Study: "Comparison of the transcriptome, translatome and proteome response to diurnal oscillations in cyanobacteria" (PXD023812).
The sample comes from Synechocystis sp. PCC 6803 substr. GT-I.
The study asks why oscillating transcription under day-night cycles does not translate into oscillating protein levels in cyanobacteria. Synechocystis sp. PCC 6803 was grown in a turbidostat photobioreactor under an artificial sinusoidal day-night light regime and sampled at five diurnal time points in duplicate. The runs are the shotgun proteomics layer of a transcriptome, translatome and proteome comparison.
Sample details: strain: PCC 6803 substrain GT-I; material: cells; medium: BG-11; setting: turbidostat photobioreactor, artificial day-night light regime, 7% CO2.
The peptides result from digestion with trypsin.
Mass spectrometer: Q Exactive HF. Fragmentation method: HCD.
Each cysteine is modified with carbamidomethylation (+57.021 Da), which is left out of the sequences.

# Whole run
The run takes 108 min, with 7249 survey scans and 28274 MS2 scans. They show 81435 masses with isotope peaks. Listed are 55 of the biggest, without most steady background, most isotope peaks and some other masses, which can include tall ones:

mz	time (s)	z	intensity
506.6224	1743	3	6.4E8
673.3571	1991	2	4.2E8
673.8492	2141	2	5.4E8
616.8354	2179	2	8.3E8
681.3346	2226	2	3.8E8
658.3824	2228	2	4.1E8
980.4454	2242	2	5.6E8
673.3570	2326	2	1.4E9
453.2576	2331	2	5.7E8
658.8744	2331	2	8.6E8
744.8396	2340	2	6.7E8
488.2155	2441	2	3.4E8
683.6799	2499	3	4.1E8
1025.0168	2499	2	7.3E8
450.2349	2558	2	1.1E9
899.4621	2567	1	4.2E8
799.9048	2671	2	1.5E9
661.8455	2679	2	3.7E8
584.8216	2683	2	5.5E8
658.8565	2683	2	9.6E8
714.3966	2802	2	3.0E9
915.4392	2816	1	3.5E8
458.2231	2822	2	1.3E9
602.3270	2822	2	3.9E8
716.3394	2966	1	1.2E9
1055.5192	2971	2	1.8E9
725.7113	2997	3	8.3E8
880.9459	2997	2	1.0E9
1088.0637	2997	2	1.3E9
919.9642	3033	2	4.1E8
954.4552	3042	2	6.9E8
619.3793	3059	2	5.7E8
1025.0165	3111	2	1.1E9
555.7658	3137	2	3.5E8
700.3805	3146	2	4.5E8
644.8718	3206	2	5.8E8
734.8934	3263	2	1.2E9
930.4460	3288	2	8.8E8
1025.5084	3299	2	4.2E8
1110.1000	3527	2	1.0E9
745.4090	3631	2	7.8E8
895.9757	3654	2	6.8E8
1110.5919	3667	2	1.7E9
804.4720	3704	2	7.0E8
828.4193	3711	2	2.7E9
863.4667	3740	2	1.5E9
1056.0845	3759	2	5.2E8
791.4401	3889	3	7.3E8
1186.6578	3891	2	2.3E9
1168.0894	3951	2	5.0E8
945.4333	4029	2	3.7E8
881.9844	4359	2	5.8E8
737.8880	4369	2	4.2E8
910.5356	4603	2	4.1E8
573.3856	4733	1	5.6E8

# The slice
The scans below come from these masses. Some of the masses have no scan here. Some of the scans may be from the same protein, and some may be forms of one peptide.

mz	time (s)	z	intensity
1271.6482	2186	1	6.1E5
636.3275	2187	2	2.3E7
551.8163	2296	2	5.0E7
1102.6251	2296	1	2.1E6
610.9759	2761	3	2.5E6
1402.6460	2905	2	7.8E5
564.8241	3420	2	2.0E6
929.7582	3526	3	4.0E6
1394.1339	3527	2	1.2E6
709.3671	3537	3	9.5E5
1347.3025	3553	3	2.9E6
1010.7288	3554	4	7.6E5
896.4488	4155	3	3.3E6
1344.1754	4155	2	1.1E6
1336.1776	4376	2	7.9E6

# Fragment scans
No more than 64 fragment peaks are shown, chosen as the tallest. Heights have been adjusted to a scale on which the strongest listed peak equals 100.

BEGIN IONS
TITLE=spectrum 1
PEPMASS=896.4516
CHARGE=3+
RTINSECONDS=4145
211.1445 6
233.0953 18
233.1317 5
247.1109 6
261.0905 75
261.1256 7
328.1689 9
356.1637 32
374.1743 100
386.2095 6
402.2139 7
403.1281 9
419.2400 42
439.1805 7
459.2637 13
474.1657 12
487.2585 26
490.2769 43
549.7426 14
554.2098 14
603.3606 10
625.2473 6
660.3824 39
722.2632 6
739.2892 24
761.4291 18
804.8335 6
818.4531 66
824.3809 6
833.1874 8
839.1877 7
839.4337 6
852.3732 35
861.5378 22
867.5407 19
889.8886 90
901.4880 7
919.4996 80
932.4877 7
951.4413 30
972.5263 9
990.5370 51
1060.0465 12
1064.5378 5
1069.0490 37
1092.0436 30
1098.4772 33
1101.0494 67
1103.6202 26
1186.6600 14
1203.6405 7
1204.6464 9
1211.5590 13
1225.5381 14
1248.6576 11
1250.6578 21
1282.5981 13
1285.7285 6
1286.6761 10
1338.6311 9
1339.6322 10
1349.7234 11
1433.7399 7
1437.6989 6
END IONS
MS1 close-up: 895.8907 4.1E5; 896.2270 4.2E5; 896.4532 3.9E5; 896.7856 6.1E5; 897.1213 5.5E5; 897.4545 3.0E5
Top candidate: EMLLPPDEDANIVM[+15.9949]LATGTGIAPFR, probability 0.99
From: Ferredoxin--NADP reductase (petH, Q55318)
Marked peaks: y3 = 419.2400, y4 = 490.2769, y5 = 603.3606, y6 = 660.3824, y7 = 761.4291, y8 = 818.4531, y9 = 919.4996, y10 = 990.5370, y11 = 1103.6202, y12 = 1250.6578, y13 = 1349.7234, y21²⁺ = 1101.0494, b2 = 261.0905, b3 = 374.1743, b4 = 487.2585, b11 = 1225.5381, b12 = 1338.6311, b13 = 1437.6989, y3-NH3 = 402.2139, y9-H2O = 901.4880, y10-H2O = 972.5263, y12-CH4SO = 1186.6600, y13-CH4SO = 1285.7285, y21-CH4SO²⁺ = 1069.0490, y21-H2O²⁺ = 1092.0436, b3-H2O = 356.1637, a2 = 233.0953, a4 = 459.2637, int(LP) = 211.1445, int(M[+15.9949]L-CO) = 233.1317, int(VM[+15.9949]) = 247.1109, int(M[+15.9949]L) = 261.1256, int(PPDE) = 439.1805, int(PPDED) = 554.2098, int(PPDEDA) = 625.2473, b12+i = 1339.6322

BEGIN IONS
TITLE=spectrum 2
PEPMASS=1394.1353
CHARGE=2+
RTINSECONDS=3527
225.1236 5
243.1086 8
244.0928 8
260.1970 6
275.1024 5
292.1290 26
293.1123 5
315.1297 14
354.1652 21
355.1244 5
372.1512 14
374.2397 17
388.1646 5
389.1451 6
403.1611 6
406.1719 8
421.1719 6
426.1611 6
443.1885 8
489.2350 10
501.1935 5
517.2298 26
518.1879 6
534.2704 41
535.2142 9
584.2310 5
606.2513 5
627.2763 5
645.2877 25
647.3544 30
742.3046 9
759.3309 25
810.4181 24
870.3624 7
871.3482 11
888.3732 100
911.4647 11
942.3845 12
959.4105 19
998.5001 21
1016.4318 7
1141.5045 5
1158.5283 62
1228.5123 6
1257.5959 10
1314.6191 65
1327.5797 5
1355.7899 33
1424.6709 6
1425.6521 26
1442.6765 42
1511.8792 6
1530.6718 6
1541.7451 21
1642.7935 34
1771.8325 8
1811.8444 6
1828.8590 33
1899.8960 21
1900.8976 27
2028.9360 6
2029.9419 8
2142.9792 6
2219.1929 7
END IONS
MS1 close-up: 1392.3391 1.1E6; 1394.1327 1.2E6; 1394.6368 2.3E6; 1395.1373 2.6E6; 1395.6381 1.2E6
Top candidate: [-17.0265]-QLEYQNEAGETVQGVCSTYLCNIK, probability 0.99
From: Ferredoxin--NADP reductase (petH, Q55318)
Marked peaks: y2 = 260.1970, y3 = 374.2397, y4 = 534.2704, y5 = 647.3544, y6 = 810.4181, y7 = 911.4647, y8 = 998.5001, y9 = 1158.5283, y10 = 1257.5959, y11 = 1314.6191, y12 = 1442.6765, y13 = 1541.7451, y14 = 1642.7935, y15 = 1771.8325, y16 = 1828.8590, y17 = 1899.8960, y18 = 2028.9360, y19 = 2142.9792, b2 = 225.1236, b3 = 354.1652, b4 = 517.2298, b5 = 645.2877, b6 = 759.3309, b7 = 888.3732, b8 = 959.4105, b9 = 1016.4318, b14 = 1530.6718, y9-NH3 = 1141.5045, y12-H2O = 1424.6709, y12-NH3 = 1425.6521, y16-NH3 = 1811.8444, b5-H2O = 627.2763, b6-NH3 = 742.3046, b7-H2O = 870.3624, b7-NH3 = 871.3482, b8-NH3 = 942.3845, b11-H2O = 1228.5123, b12-H2O = 1327.5797, a4 = 489.2350, int(QN) = 243.1086, int(NE) = 244.0928, int(EY-H2O) = 275.1024, int(YQ) = 292.1290, int(EY) = 293.1123, int(NEA) = 315.1297, int(QNE) = 372.1512, int(LCN) = 388.1646, int(EYQ-H2O) = 403.1611, int(YQN) = 406.1719, int(EYQ) = 421.1719, int(QNEA) = 443.1885, int(EYQN) = 535.2142, y17+i = 1900.8976, y18+i = 2029.9419

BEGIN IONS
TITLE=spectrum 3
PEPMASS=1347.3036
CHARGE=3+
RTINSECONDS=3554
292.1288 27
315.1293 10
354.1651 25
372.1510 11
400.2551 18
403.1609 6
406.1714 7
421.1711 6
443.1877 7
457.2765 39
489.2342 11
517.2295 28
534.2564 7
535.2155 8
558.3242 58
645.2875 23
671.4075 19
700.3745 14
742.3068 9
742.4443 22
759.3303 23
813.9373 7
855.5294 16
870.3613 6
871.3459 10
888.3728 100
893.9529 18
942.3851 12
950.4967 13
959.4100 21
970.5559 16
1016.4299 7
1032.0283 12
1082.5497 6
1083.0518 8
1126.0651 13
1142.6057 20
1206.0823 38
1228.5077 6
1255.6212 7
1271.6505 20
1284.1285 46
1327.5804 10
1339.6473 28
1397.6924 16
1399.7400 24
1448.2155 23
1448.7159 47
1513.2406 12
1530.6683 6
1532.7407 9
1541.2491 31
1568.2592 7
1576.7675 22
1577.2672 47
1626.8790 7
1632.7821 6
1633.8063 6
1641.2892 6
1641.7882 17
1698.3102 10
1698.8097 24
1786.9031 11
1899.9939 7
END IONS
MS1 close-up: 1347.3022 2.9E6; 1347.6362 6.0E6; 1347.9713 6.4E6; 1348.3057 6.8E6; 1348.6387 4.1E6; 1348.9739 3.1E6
Relative to scan 2, this peptide measures about 1252.63 Da heavier. Recurring here: that scan's b3, b4, b5, b6, b7, b8, b9 and b14. Shifted by that mass: scan 2's y3 to 1626.8790 (y16 here), y4 to 1786.9031 (y17 here), y5 to 1899.9939 (y18 here).
Top candidate: [-17.0265]-QLEYQNEAGETVQGVCSTYLCNIKEGDDIAITGPVGK, probability 0.99
From: Ferredoxin--NADP reductase (petH, Q55318)
Marked peaks: y4 = 400.2551, y5 = 457.2765, y6 = 558.3242, y7 = 671.4075, y8 = 742.4443, y9 = 855.5294, y10 = 970.5559, y12 = 1142.6057, y13 = 1271.6505, y14 = 1399.7400, y14²⁺ = 700.3745, y16 = 1626.8790, y16²⁺ = 813.9373, y17 = 1786.9031, y17²⁺ = 893.9529, y18 = 1899.9939, y18²⁺ = 950.4967, y19²⁺ = 1032.0283, y20²⁺ = 1082.5497, y21²⁺ = 1126.0651, y22²⁺ = 1206.0823, y23²⁺ = 1255.6212, y24²⁺ = 1284.1285, y26²⁺ = 1397.6924, y27²⁺ = 1448.2155, y29²⁺ = 1541.2491, y30²⁺ = 1576.7675, y31²⁺ = 1641.2892, y32²⁺ = 1698.3102, b3 = 354.1651, b4 = 517.2295, b5 = 645.2875, b6 = 759.3303, b7 = 888.3728, b8 = 959.4100, b9 = 1016.4299, b14 = 1530.6683, y25-NH3²⁺ = 1339.6473, y29-NH3²⁺ = 1532.7407, y30-NH3²⁺ = 1568.2592, y31-NH3²⁺ = 1632.7821, b6-NH3 = 742.3068, b7-H2O = 870.3613, b7-NH3 = 871.3459, b8-NH3 = 942.3851, b11-H2O = 1228.5077, b12-H2O = 1327.5804, a4 = 489.2342, int(YQ) = 292.1288, int(NEA) = 315.1293, int(QNE) = 372.1510, int(EYQ-H2O) = 403.1609, int(YQN) = 406.1714, int(EYQ) = 421.1711, int(QNEA) = 443.1877, int(LEYQ) = 534.2564, int(EYQN) = 535.2155, y20²⁺+i = 1083.0518, y27²⁺+i = 1448.7159, y30²⁺+i = 1577.2672, y31²⁺+i = 1641.7882, y32²⁺+i = 1698.8097

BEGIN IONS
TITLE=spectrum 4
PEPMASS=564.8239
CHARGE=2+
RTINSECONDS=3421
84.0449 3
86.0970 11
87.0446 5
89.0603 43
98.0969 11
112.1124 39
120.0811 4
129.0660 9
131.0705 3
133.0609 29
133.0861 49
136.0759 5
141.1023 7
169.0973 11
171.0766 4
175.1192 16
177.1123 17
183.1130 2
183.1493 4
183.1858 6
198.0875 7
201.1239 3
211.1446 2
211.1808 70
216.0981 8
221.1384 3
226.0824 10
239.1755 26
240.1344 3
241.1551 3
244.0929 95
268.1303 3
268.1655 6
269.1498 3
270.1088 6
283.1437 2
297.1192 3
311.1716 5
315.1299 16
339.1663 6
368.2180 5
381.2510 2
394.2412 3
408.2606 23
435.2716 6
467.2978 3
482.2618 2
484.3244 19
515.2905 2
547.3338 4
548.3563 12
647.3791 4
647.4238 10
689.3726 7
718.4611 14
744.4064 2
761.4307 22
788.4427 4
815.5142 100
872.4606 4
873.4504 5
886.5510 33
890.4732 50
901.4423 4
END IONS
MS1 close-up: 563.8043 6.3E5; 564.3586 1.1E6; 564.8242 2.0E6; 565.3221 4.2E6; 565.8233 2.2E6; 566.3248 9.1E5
Top candidate: [+26.0157]-VLENYPLVR, probability 0.70; alternatively other, probability 0.30
From: Ferredoxin--NADP reductase (petH, Q55318), if the peptide is right
Marked peaks: y1 = 175.1192, y4 = 484.3244, y6 = 761.4307, y7 = 890.4732, b2 = 239.1755, b3 = 368.2180, b4 = 482.2618, y4-NH3 = 467.2978, y6-NH3 = 744.4064, y7-H2O = 872.4606, y7-NH3 = 873.4504, a1 = 98.0969, a2 = 211.1808, Imm-E-H2O = 84.0449, Imm-L/I = 86.0970, Imm-Y = 136.0759

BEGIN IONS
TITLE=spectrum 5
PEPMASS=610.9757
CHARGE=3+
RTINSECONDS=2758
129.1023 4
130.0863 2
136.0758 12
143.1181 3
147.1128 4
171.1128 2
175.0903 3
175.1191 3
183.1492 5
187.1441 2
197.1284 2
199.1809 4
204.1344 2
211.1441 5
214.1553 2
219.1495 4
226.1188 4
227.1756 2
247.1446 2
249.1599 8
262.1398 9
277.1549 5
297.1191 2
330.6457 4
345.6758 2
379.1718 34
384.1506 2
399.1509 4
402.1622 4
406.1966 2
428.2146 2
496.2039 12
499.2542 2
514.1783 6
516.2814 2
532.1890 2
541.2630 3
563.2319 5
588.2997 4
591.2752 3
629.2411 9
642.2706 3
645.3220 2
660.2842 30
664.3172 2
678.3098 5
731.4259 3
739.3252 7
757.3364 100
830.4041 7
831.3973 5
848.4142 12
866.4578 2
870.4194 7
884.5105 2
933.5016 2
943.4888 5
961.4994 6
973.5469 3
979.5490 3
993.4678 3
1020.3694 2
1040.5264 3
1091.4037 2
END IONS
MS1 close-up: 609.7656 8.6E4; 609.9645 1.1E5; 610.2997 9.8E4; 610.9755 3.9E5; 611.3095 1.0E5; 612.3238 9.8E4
Top candidate: YLEGQSIGIIPPGEDDK, probability 0.99
From: Ferredoxin--NADP reductase (petH, Q55318)
Marked peaks: y1 = 147.1128, y2 = 262.1398, y5 = 563.2319, y6 = 660.2842, y6²⁺ = 330.6457, y7 = 757.3364, y7²⁺ = 379.1718, y8 = 870.4194, y10 = 1040.5264, b2 = 277.1549, b3 = 406.1966, b5 = 591.2752, b6 = 678.3098, b8 = 848.4142, b9 = 961.4994, y1-H2O = 129.1023, y1-NH3 = 130.0863, y6-H2O = 642.2706, y7-H2O = 739.3252, b8-H2O = 830.4041, b9-H2O = 943.4888, a2 = 249.1599, a9 = 933.5016, int(IG-CO) = 143.1181, int(IG) = 171.1128, int(IP-CO) = 183.1492, int(II-CO) = 199.1809, int(IP) = 211.1441, int(II) = 227.1756, int(PGED) = 399.1509, int(EGQS) = 402.1622, int(LEGQ) = 428.2146, int(PPGED) = 496.2039, int(PGEDD) = 514.1783, Imm-Y = 136.0758

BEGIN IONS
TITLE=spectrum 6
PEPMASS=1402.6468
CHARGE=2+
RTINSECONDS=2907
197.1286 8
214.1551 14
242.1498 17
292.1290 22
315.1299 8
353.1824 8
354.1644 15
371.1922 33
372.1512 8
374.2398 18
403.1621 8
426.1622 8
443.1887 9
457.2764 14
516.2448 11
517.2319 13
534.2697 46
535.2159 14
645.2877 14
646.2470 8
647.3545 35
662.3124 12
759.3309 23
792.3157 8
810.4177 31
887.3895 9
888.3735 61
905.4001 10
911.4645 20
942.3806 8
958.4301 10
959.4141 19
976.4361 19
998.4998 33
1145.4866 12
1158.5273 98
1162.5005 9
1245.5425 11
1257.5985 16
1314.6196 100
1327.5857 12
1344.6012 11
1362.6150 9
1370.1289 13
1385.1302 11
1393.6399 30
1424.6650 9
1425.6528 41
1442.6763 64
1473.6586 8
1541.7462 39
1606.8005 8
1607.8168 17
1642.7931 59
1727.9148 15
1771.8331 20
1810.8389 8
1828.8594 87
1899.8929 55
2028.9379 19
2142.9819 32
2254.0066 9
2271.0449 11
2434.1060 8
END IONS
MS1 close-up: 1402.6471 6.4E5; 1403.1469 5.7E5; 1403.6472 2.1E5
Compared with scan 2, the neutral mass is about 17.02 Da heavier. The peaks in common include that scan's y12, y13, y14, y15, y16, y17, y18 and y19. Shifted by that mass: that scan's b2 to 242.1498, b3 to 371.1922, b5 to 662.3124, b7 to 905.4001, b8 to 976.4361.
Top candidate: QLEYQNEAGETVQGVCSTYLCNIK, probability 0.99
From: Ferredoxin--NADP reductase (petH, Q55318)
Marked peaks: y3 = 374.2398, y4 = 534.2697, y5 = 647.3545, y6 = 810.4177, y7 = 911.4645, y8 = 998.4998, y9 = 1158.5273, y10 = 1257.5985, y11 = 1314.6196, y12 = 1442.6763, y13 = 1541.7462, y14 = 1642.7931, y15 = 1771.8331, y16 = 1828.8594, y17 = 1899.8929, y18 = 2028.9379, y19 = 2142.9819, y21 = 2434.1060, b2 = 242.1498, b3 = 371.1922, b5 = 662.3124, b7 = 905.4001, b8 = 976.4361, b10 = 1162.5005, b12 = 1362.6150, y12-H2O = 1424.6650, y12-NH3 = 1425.6528, y16-H2O = 1810.8389, b3-H2O = 353.1824, b3-NH3 = 354.1644, b4-H2O = 516.2448, b4-NH3 = 517.2319, b5-NH3 = 645.2877, b6-NH3 = 759.3309, b7-H2O = 887.3895, b7-NH3 = 888.3735, b8-H2O = 958.4301, b8-NH3 = 959.4141, b11-H2O = 1245.5425, b12-H2O = 1344.6012, b13-NH3 = 1473.6586, b20-NH3 = 2254.0066, a2 = 214.1551, precursor-H2O²⁺ = 1393.6399, int(YQ) = 292.1290, int(NEA) = 315.1299, int(QNE) = 372.1512, int(QNEA) = 443.1887, int(EYQN) = 535.2159

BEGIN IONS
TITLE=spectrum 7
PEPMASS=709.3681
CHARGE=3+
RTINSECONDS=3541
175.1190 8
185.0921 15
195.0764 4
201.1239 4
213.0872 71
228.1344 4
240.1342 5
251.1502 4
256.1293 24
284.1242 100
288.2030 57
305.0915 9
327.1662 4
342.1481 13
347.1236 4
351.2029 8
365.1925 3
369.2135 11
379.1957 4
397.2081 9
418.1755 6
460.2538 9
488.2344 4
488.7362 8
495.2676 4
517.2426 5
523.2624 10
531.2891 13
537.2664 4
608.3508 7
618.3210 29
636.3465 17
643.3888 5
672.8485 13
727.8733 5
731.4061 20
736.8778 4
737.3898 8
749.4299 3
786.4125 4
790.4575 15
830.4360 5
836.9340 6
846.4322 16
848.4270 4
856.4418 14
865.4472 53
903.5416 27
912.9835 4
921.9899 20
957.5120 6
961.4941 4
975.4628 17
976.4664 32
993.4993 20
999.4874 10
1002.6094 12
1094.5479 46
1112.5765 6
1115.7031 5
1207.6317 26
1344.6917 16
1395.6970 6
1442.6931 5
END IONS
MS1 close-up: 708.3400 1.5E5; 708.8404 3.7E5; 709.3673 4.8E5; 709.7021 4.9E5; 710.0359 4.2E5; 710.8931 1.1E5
Top candidate: [+26.0157]-EGAIGTVQHLTFDLSAGDLR, probability 0.90
From: Ferredoxin--NADP reductase (petH, Q55318)
Marked peaks: y1 = 175.1190, y2 = 288.2030, y4 = 460.2538, y5 = 531.2891, y6 = 618.3210, y7 = 731.4061, y8 = 846.4322, y9 = 993.4993, y10 = 1094.5479, y11 = 1207.6317, y12 = 1344.6917, y12²⁺ = 672.8485, y13²⁺ = 736.8778, y14²⁺ = 786.4125, y15²⁺ = 836.9340, y16²⁺ = 865.4472, y17²⁺ = 921.9899, y18²⁺ = 957.5120, b2 = 213.0872, b3 = 284.1242, b4 = 397.2081, b13 = 1395.6970, y9-NH3 = 976.4664, y9-NH3²⁺ = 488.7362, y13-H2O²⁺ = 727.8733, y16-H2O²⁺ = 856.4418, y17-H2O²⁺ = 912.9835, b2-H2O = 195.0764, b4-H2O = 379.1957, b6-H2O = 537.2664, a2 = 185.0921, a3 = 256.1293, a4 = 369.2135, int(TV) = 201.1239, int(VQ) = 228.1344, int(HL) = 251.1502, int(VQH) = 365.1925

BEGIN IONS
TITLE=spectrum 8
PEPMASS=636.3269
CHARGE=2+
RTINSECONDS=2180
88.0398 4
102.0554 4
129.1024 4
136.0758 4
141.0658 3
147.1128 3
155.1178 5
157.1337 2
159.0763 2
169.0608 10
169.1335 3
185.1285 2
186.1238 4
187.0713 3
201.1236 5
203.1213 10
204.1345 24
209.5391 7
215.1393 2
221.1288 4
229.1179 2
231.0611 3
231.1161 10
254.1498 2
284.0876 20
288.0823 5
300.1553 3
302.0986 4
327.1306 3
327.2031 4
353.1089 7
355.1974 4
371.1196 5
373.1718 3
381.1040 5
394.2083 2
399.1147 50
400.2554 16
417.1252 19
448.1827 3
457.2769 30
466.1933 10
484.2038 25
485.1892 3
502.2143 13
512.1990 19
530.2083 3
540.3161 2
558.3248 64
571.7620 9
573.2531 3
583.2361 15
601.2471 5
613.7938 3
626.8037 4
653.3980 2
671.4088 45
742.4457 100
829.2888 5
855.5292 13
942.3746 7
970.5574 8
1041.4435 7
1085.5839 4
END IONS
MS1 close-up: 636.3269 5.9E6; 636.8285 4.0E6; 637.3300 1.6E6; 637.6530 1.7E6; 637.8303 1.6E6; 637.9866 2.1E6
Compared with scan 3, this peptide measures about 2768.25 Da lighter. The peaks in common include scan 3's y4, y5, y6, y7, y8, y9 and y10.
Top candidate: EGDDIAITGPVGK, probability 0.99
From: Ferredoxin--NADP reductase (petH, Q55318)
Marked peaks: y1 = 147.1128, y2 = 204.1345, y4 = 400.2554, y5 = 457.2769, y6 = 558.3248, y7 = 671.4088, y8 = 742.4457, y9 = 855.5292, y10 = 970.5574, y11 = 1085.5839, b2 = 187.0713, b3 = 302.0986, b4 = 417.1252, b5 = 530.2083, b6 = 601.2471, y1-H2O = 129.1024, y2-H2O = 186.1238, y6-H2O = 540.3161, y7-H2O = 653.3980, y7-H2O²⁺ = 327.2031, b2-H2O = 169.0608, b3-H2O = 284.0876, b4-H2O = 399.1147, b5-H2O = 512.1990, b6-H2O = 583.2361, a1 = 102.0554, a2 = 159.0763, a5 = 502.2143, a6 = 573.2531, int(IA-CO) = 157.1337, int(IA) = 185.1285, int(DI-CO) = 201.1236, int(IT) = 215.1393, int(DI) = 229.1179, int(DD) = 231.0611, int(GPV) = 254.1498, int(GDD) = 288.0823, int(DIA) = 300.1553, int(TGPV) = 355.1974, Imm-D = 88.0398

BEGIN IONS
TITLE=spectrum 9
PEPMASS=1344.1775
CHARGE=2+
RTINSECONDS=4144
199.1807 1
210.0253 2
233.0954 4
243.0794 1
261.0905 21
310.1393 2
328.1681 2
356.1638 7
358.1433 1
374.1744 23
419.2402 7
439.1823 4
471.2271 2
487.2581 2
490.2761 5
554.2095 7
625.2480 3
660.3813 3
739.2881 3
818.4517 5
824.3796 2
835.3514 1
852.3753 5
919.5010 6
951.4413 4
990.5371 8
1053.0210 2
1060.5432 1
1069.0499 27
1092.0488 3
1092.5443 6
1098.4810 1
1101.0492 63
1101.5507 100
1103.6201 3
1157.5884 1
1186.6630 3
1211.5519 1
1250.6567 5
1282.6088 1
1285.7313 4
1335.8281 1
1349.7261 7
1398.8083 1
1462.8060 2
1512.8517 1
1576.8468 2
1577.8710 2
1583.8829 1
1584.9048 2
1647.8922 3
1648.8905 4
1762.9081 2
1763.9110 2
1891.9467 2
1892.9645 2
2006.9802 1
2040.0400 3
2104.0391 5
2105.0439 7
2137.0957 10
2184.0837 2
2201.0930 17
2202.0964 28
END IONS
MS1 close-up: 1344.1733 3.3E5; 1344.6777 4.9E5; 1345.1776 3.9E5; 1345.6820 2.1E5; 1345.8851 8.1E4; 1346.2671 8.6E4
The same neutral mass as scan 1, in a different charge state and at about the same time. Shared peaks include that scan's y6, y8, y9, y10, y11, y12, y13 and y21²⁺.
Top candidate: EMLLPPDEDANIVM[+15.9949]LATGTGIAPFR, probability 0.99
From: Ferredoxin--NADP reductase (petH, Q55318)
Marked peaks: y3 = 419.2402, y4 = 490.2761, y6 = 660.3813, y8 = 818.4517, y9 = 919.5010, y10 = 990.5371, y11 = 1103.6201, y12 = 1250.6567, y13 = 1349.7261, y14 = 1462.8060, y15 = 1576.8468, y16 = 1647.8922, y17 = 1762.9081, y18 = 1891.9467, y19 = 2006.9802, y20 = 2104.0391, y21 = 2201.0930, y21²⁺ = 1101.0492, y22²⁺ = 1157.5884, b2 = 261.0905, b3 = 374.1744, b4 = 487.2581, y12-CH4SO = 1186.6630, y13-CH4SO = 1285.7313, y14-CH4SO = 1398.8083, y15-CH4SO = 1512.8517, y16-CH4SO = 1583.8829, y20-CH4SO = 2040.0400, y21-CH4SO = 2137.0957, y21-CH4SO²⁺ = 1069.0499, y21-H2O²⁺ = 1092.0488, y21-NH3²⁺ = 1092.5443, b2-H2O = 243.0794, b3-H2O = 356.1638, a2 = 233.0954, int(PPD) = 310.1393, int(PPDE) = 439.1823, int(PPDED) = 554.2095, int(PPDEDA) = 625.2480, y21²⁺+i = 1101.5507, y16+i = 1648.8905, y17+i = 1763.9110, y18+i = 1892.9645, y20+i = 2105.0439, y21+i = 2202.0964

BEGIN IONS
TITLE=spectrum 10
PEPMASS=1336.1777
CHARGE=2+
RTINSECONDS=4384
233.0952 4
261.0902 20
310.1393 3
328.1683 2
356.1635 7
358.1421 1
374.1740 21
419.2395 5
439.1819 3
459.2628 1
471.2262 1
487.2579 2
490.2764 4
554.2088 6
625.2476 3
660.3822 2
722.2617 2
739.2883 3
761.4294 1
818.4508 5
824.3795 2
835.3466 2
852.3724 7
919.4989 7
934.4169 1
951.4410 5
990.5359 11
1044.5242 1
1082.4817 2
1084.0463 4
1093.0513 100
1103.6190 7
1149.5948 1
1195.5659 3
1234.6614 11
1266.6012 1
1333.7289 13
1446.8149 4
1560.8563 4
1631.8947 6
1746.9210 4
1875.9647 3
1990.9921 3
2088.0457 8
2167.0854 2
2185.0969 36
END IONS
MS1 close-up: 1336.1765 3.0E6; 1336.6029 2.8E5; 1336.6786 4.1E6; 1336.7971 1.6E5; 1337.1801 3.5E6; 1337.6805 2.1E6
Relative to scan 1, the neutral mass is about 15.99 Da lighter. Recurring here: that scan's y3, y4, y6, y7, y8, y9, y10 and y11. Moved by the same mass, divided by the ion's charge: scan 1's y12 to 1234.6614, y13 to 1333.7289, y21²⁺ to 1093.0513.
Top candidate: EMLLPPDEDANIVMLATGTGIAPFR, probability 0.99
From: Ferredoxin--NADP reductase (petH, Q55318)
Marked peaks: y3 = 419.2395, y4 = 490.2764, y6 = 660.3822, y7 = 761.4294, y8 = 818.4508, y9 = 919.4989, y10 = 990.5359, y11 = 1103.6190, y12 = 1234.6614, y13 = 1333.7289, y14 = 1446.8149, y15 = 1560.8563, y16 = 1631.8947, y17 = 1746.9210, y18 = 1875.9647, y19 = 1990.9921, y20 = 2088.0457, y20²⁺ = 1044.5242, y21 = 2185.0969, y21²⁺ = 1093.0513, y22²⁺ = 1149.5948, b2 = 261.0902, b3 = 374.1740, b4 = 487.2579, y21-H2O = 2167.0854, y21-H2O²⁺ = 1084.0463, b3-H2O = 356.1635, a2 = 233.0952, a4 = 459.2628, int(PPD) = 310.1393, int(PPDE) = 439.1819, int(PPDED) = 554.2088, int(PPDEDA) = 625.2476

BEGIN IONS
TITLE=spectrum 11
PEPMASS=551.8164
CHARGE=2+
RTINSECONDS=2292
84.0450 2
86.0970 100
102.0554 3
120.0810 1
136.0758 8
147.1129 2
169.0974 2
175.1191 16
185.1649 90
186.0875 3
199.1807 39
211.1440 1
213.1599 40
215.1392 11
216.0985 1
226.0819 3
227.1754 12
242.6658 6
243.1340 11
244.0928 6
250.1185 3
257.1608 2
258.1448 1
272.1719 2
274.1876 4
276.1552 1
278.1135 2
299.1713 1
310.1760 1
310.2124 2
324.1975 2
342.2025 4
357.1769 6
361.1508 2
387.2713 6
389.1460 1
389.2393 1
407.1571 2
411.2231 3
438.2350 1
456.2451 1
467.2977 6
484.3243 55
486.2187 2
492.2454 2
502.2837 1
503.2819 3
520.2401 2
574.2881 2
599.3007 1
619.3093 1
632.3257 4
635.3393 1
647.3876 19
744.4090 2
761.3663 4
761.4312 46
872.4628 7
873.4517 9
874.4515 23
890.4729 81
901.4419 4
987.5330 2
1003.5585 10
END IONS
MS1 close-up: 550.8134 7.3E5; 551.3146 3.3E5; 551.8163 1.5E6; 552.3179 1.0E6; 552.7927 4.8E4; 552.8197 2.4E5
Top candidate: VLENYPLVR, probability 0.99
From: Ferredoxin--NADP reductase (petH, Q55318)
Marked peaks: y1 = 175.1191, y2 = 274.1876, y3 = 387.2713, y4 = 484.3243, y4²⁺ = 242.6658, y5 = 647.3876, y5²⁺ = 324.1975, y6 = 761.4312, y7 = 890.4729, y8 = 1003.5585, y8²⁺ = 502.2837, b2 = 213.1599, b3 = 342.2025, b4 = 456.2451, b5 = 619.3093, y2-NH3 = 257.1608, y4-NH3 = 467.2977, y6-NH3 = 744.4090, y7-H2O = 872.4628, y7-NH3 = 873.4517, b4-H2O = 438.2350, a2 = 185.1649, int(PL) = 211.1440, int(LE-CO) = 215.1392, int(EN-CO) = 216.0985, int(EN-H2O) = 226.0819, int(LE) = 243.1340, int(EN) = 244.0928, int(NY-CO) = 250.1185, int(NY) = 278.1135, int(PLV) = 310.2124, int(LEN) = 357.1769, int(ENY-H2O) = 389.1460, int(ENY) = 407.1571, int(LENY) = 520.2401, Imm-E-H2O = 84.0450, Imm-L/I = 86.0970, Imm-E = 102.0554, Imm-Y = 136.0758

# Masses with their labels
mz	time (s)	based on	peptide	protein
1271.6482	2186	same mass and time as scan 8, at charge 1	EGDDIAITGPVGK	petH
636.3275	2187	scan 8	EGDDIAITGPVGK	petH
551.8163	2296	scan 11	VLENYPLVR	petH
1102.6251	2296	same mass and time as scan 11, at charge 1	VLENYPLVR	petH
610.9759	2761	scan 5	YLEGQSIGIIPPGEDDK	petH
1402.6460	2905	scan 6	QLEYQNEAGETVQGVCSTYLCNIK	petH
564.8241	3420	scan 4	[+26.0157]-VLENYPLVR (uncertain)	petH, if the peptide is right
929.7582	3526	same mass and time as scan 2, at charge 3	[-17.0265]-QLEYQNEAGETVQGVCSTYLCNIK	petH
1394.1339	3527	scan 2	[-17.0265]-QLEYQNEAGETVQGVCSTYLCNIK	petH
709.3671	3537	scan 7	[+26.0157]-EGAIGTVQHLTFDLSAGDLR	petH
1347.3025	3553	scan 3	[-17.0265]-QLEYQNEAGETVQGVCSTYLCNIKEGDDIAITGPVGK	petH
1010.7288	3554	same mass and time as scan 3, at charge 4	[-17.0265]-QLEYQNEAGETVQGVCSTYLCNIKEGDDIAITGPVGK	petH
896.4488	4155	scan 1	EMLLPPDEDANIVM[+15.9949]LATGTGIAPFR	petH
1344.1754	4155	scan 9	EMLLPPDEDANIVM[+15.9949]LATGTGIAPFR	petH
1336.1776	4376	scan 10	EMLLPPDEDANIVMLATGTGIAPFR	petH

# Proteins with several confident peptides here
- Scans 1, 2, 3, 5, 6, 7, 8, 9, 10 and 11: 7 peptides of Ferredoxin--NADP reductase (petH, Q55318). These scans cover residues 140-185 and 216-277 of its 413 residues. Scan 4 may belong here too.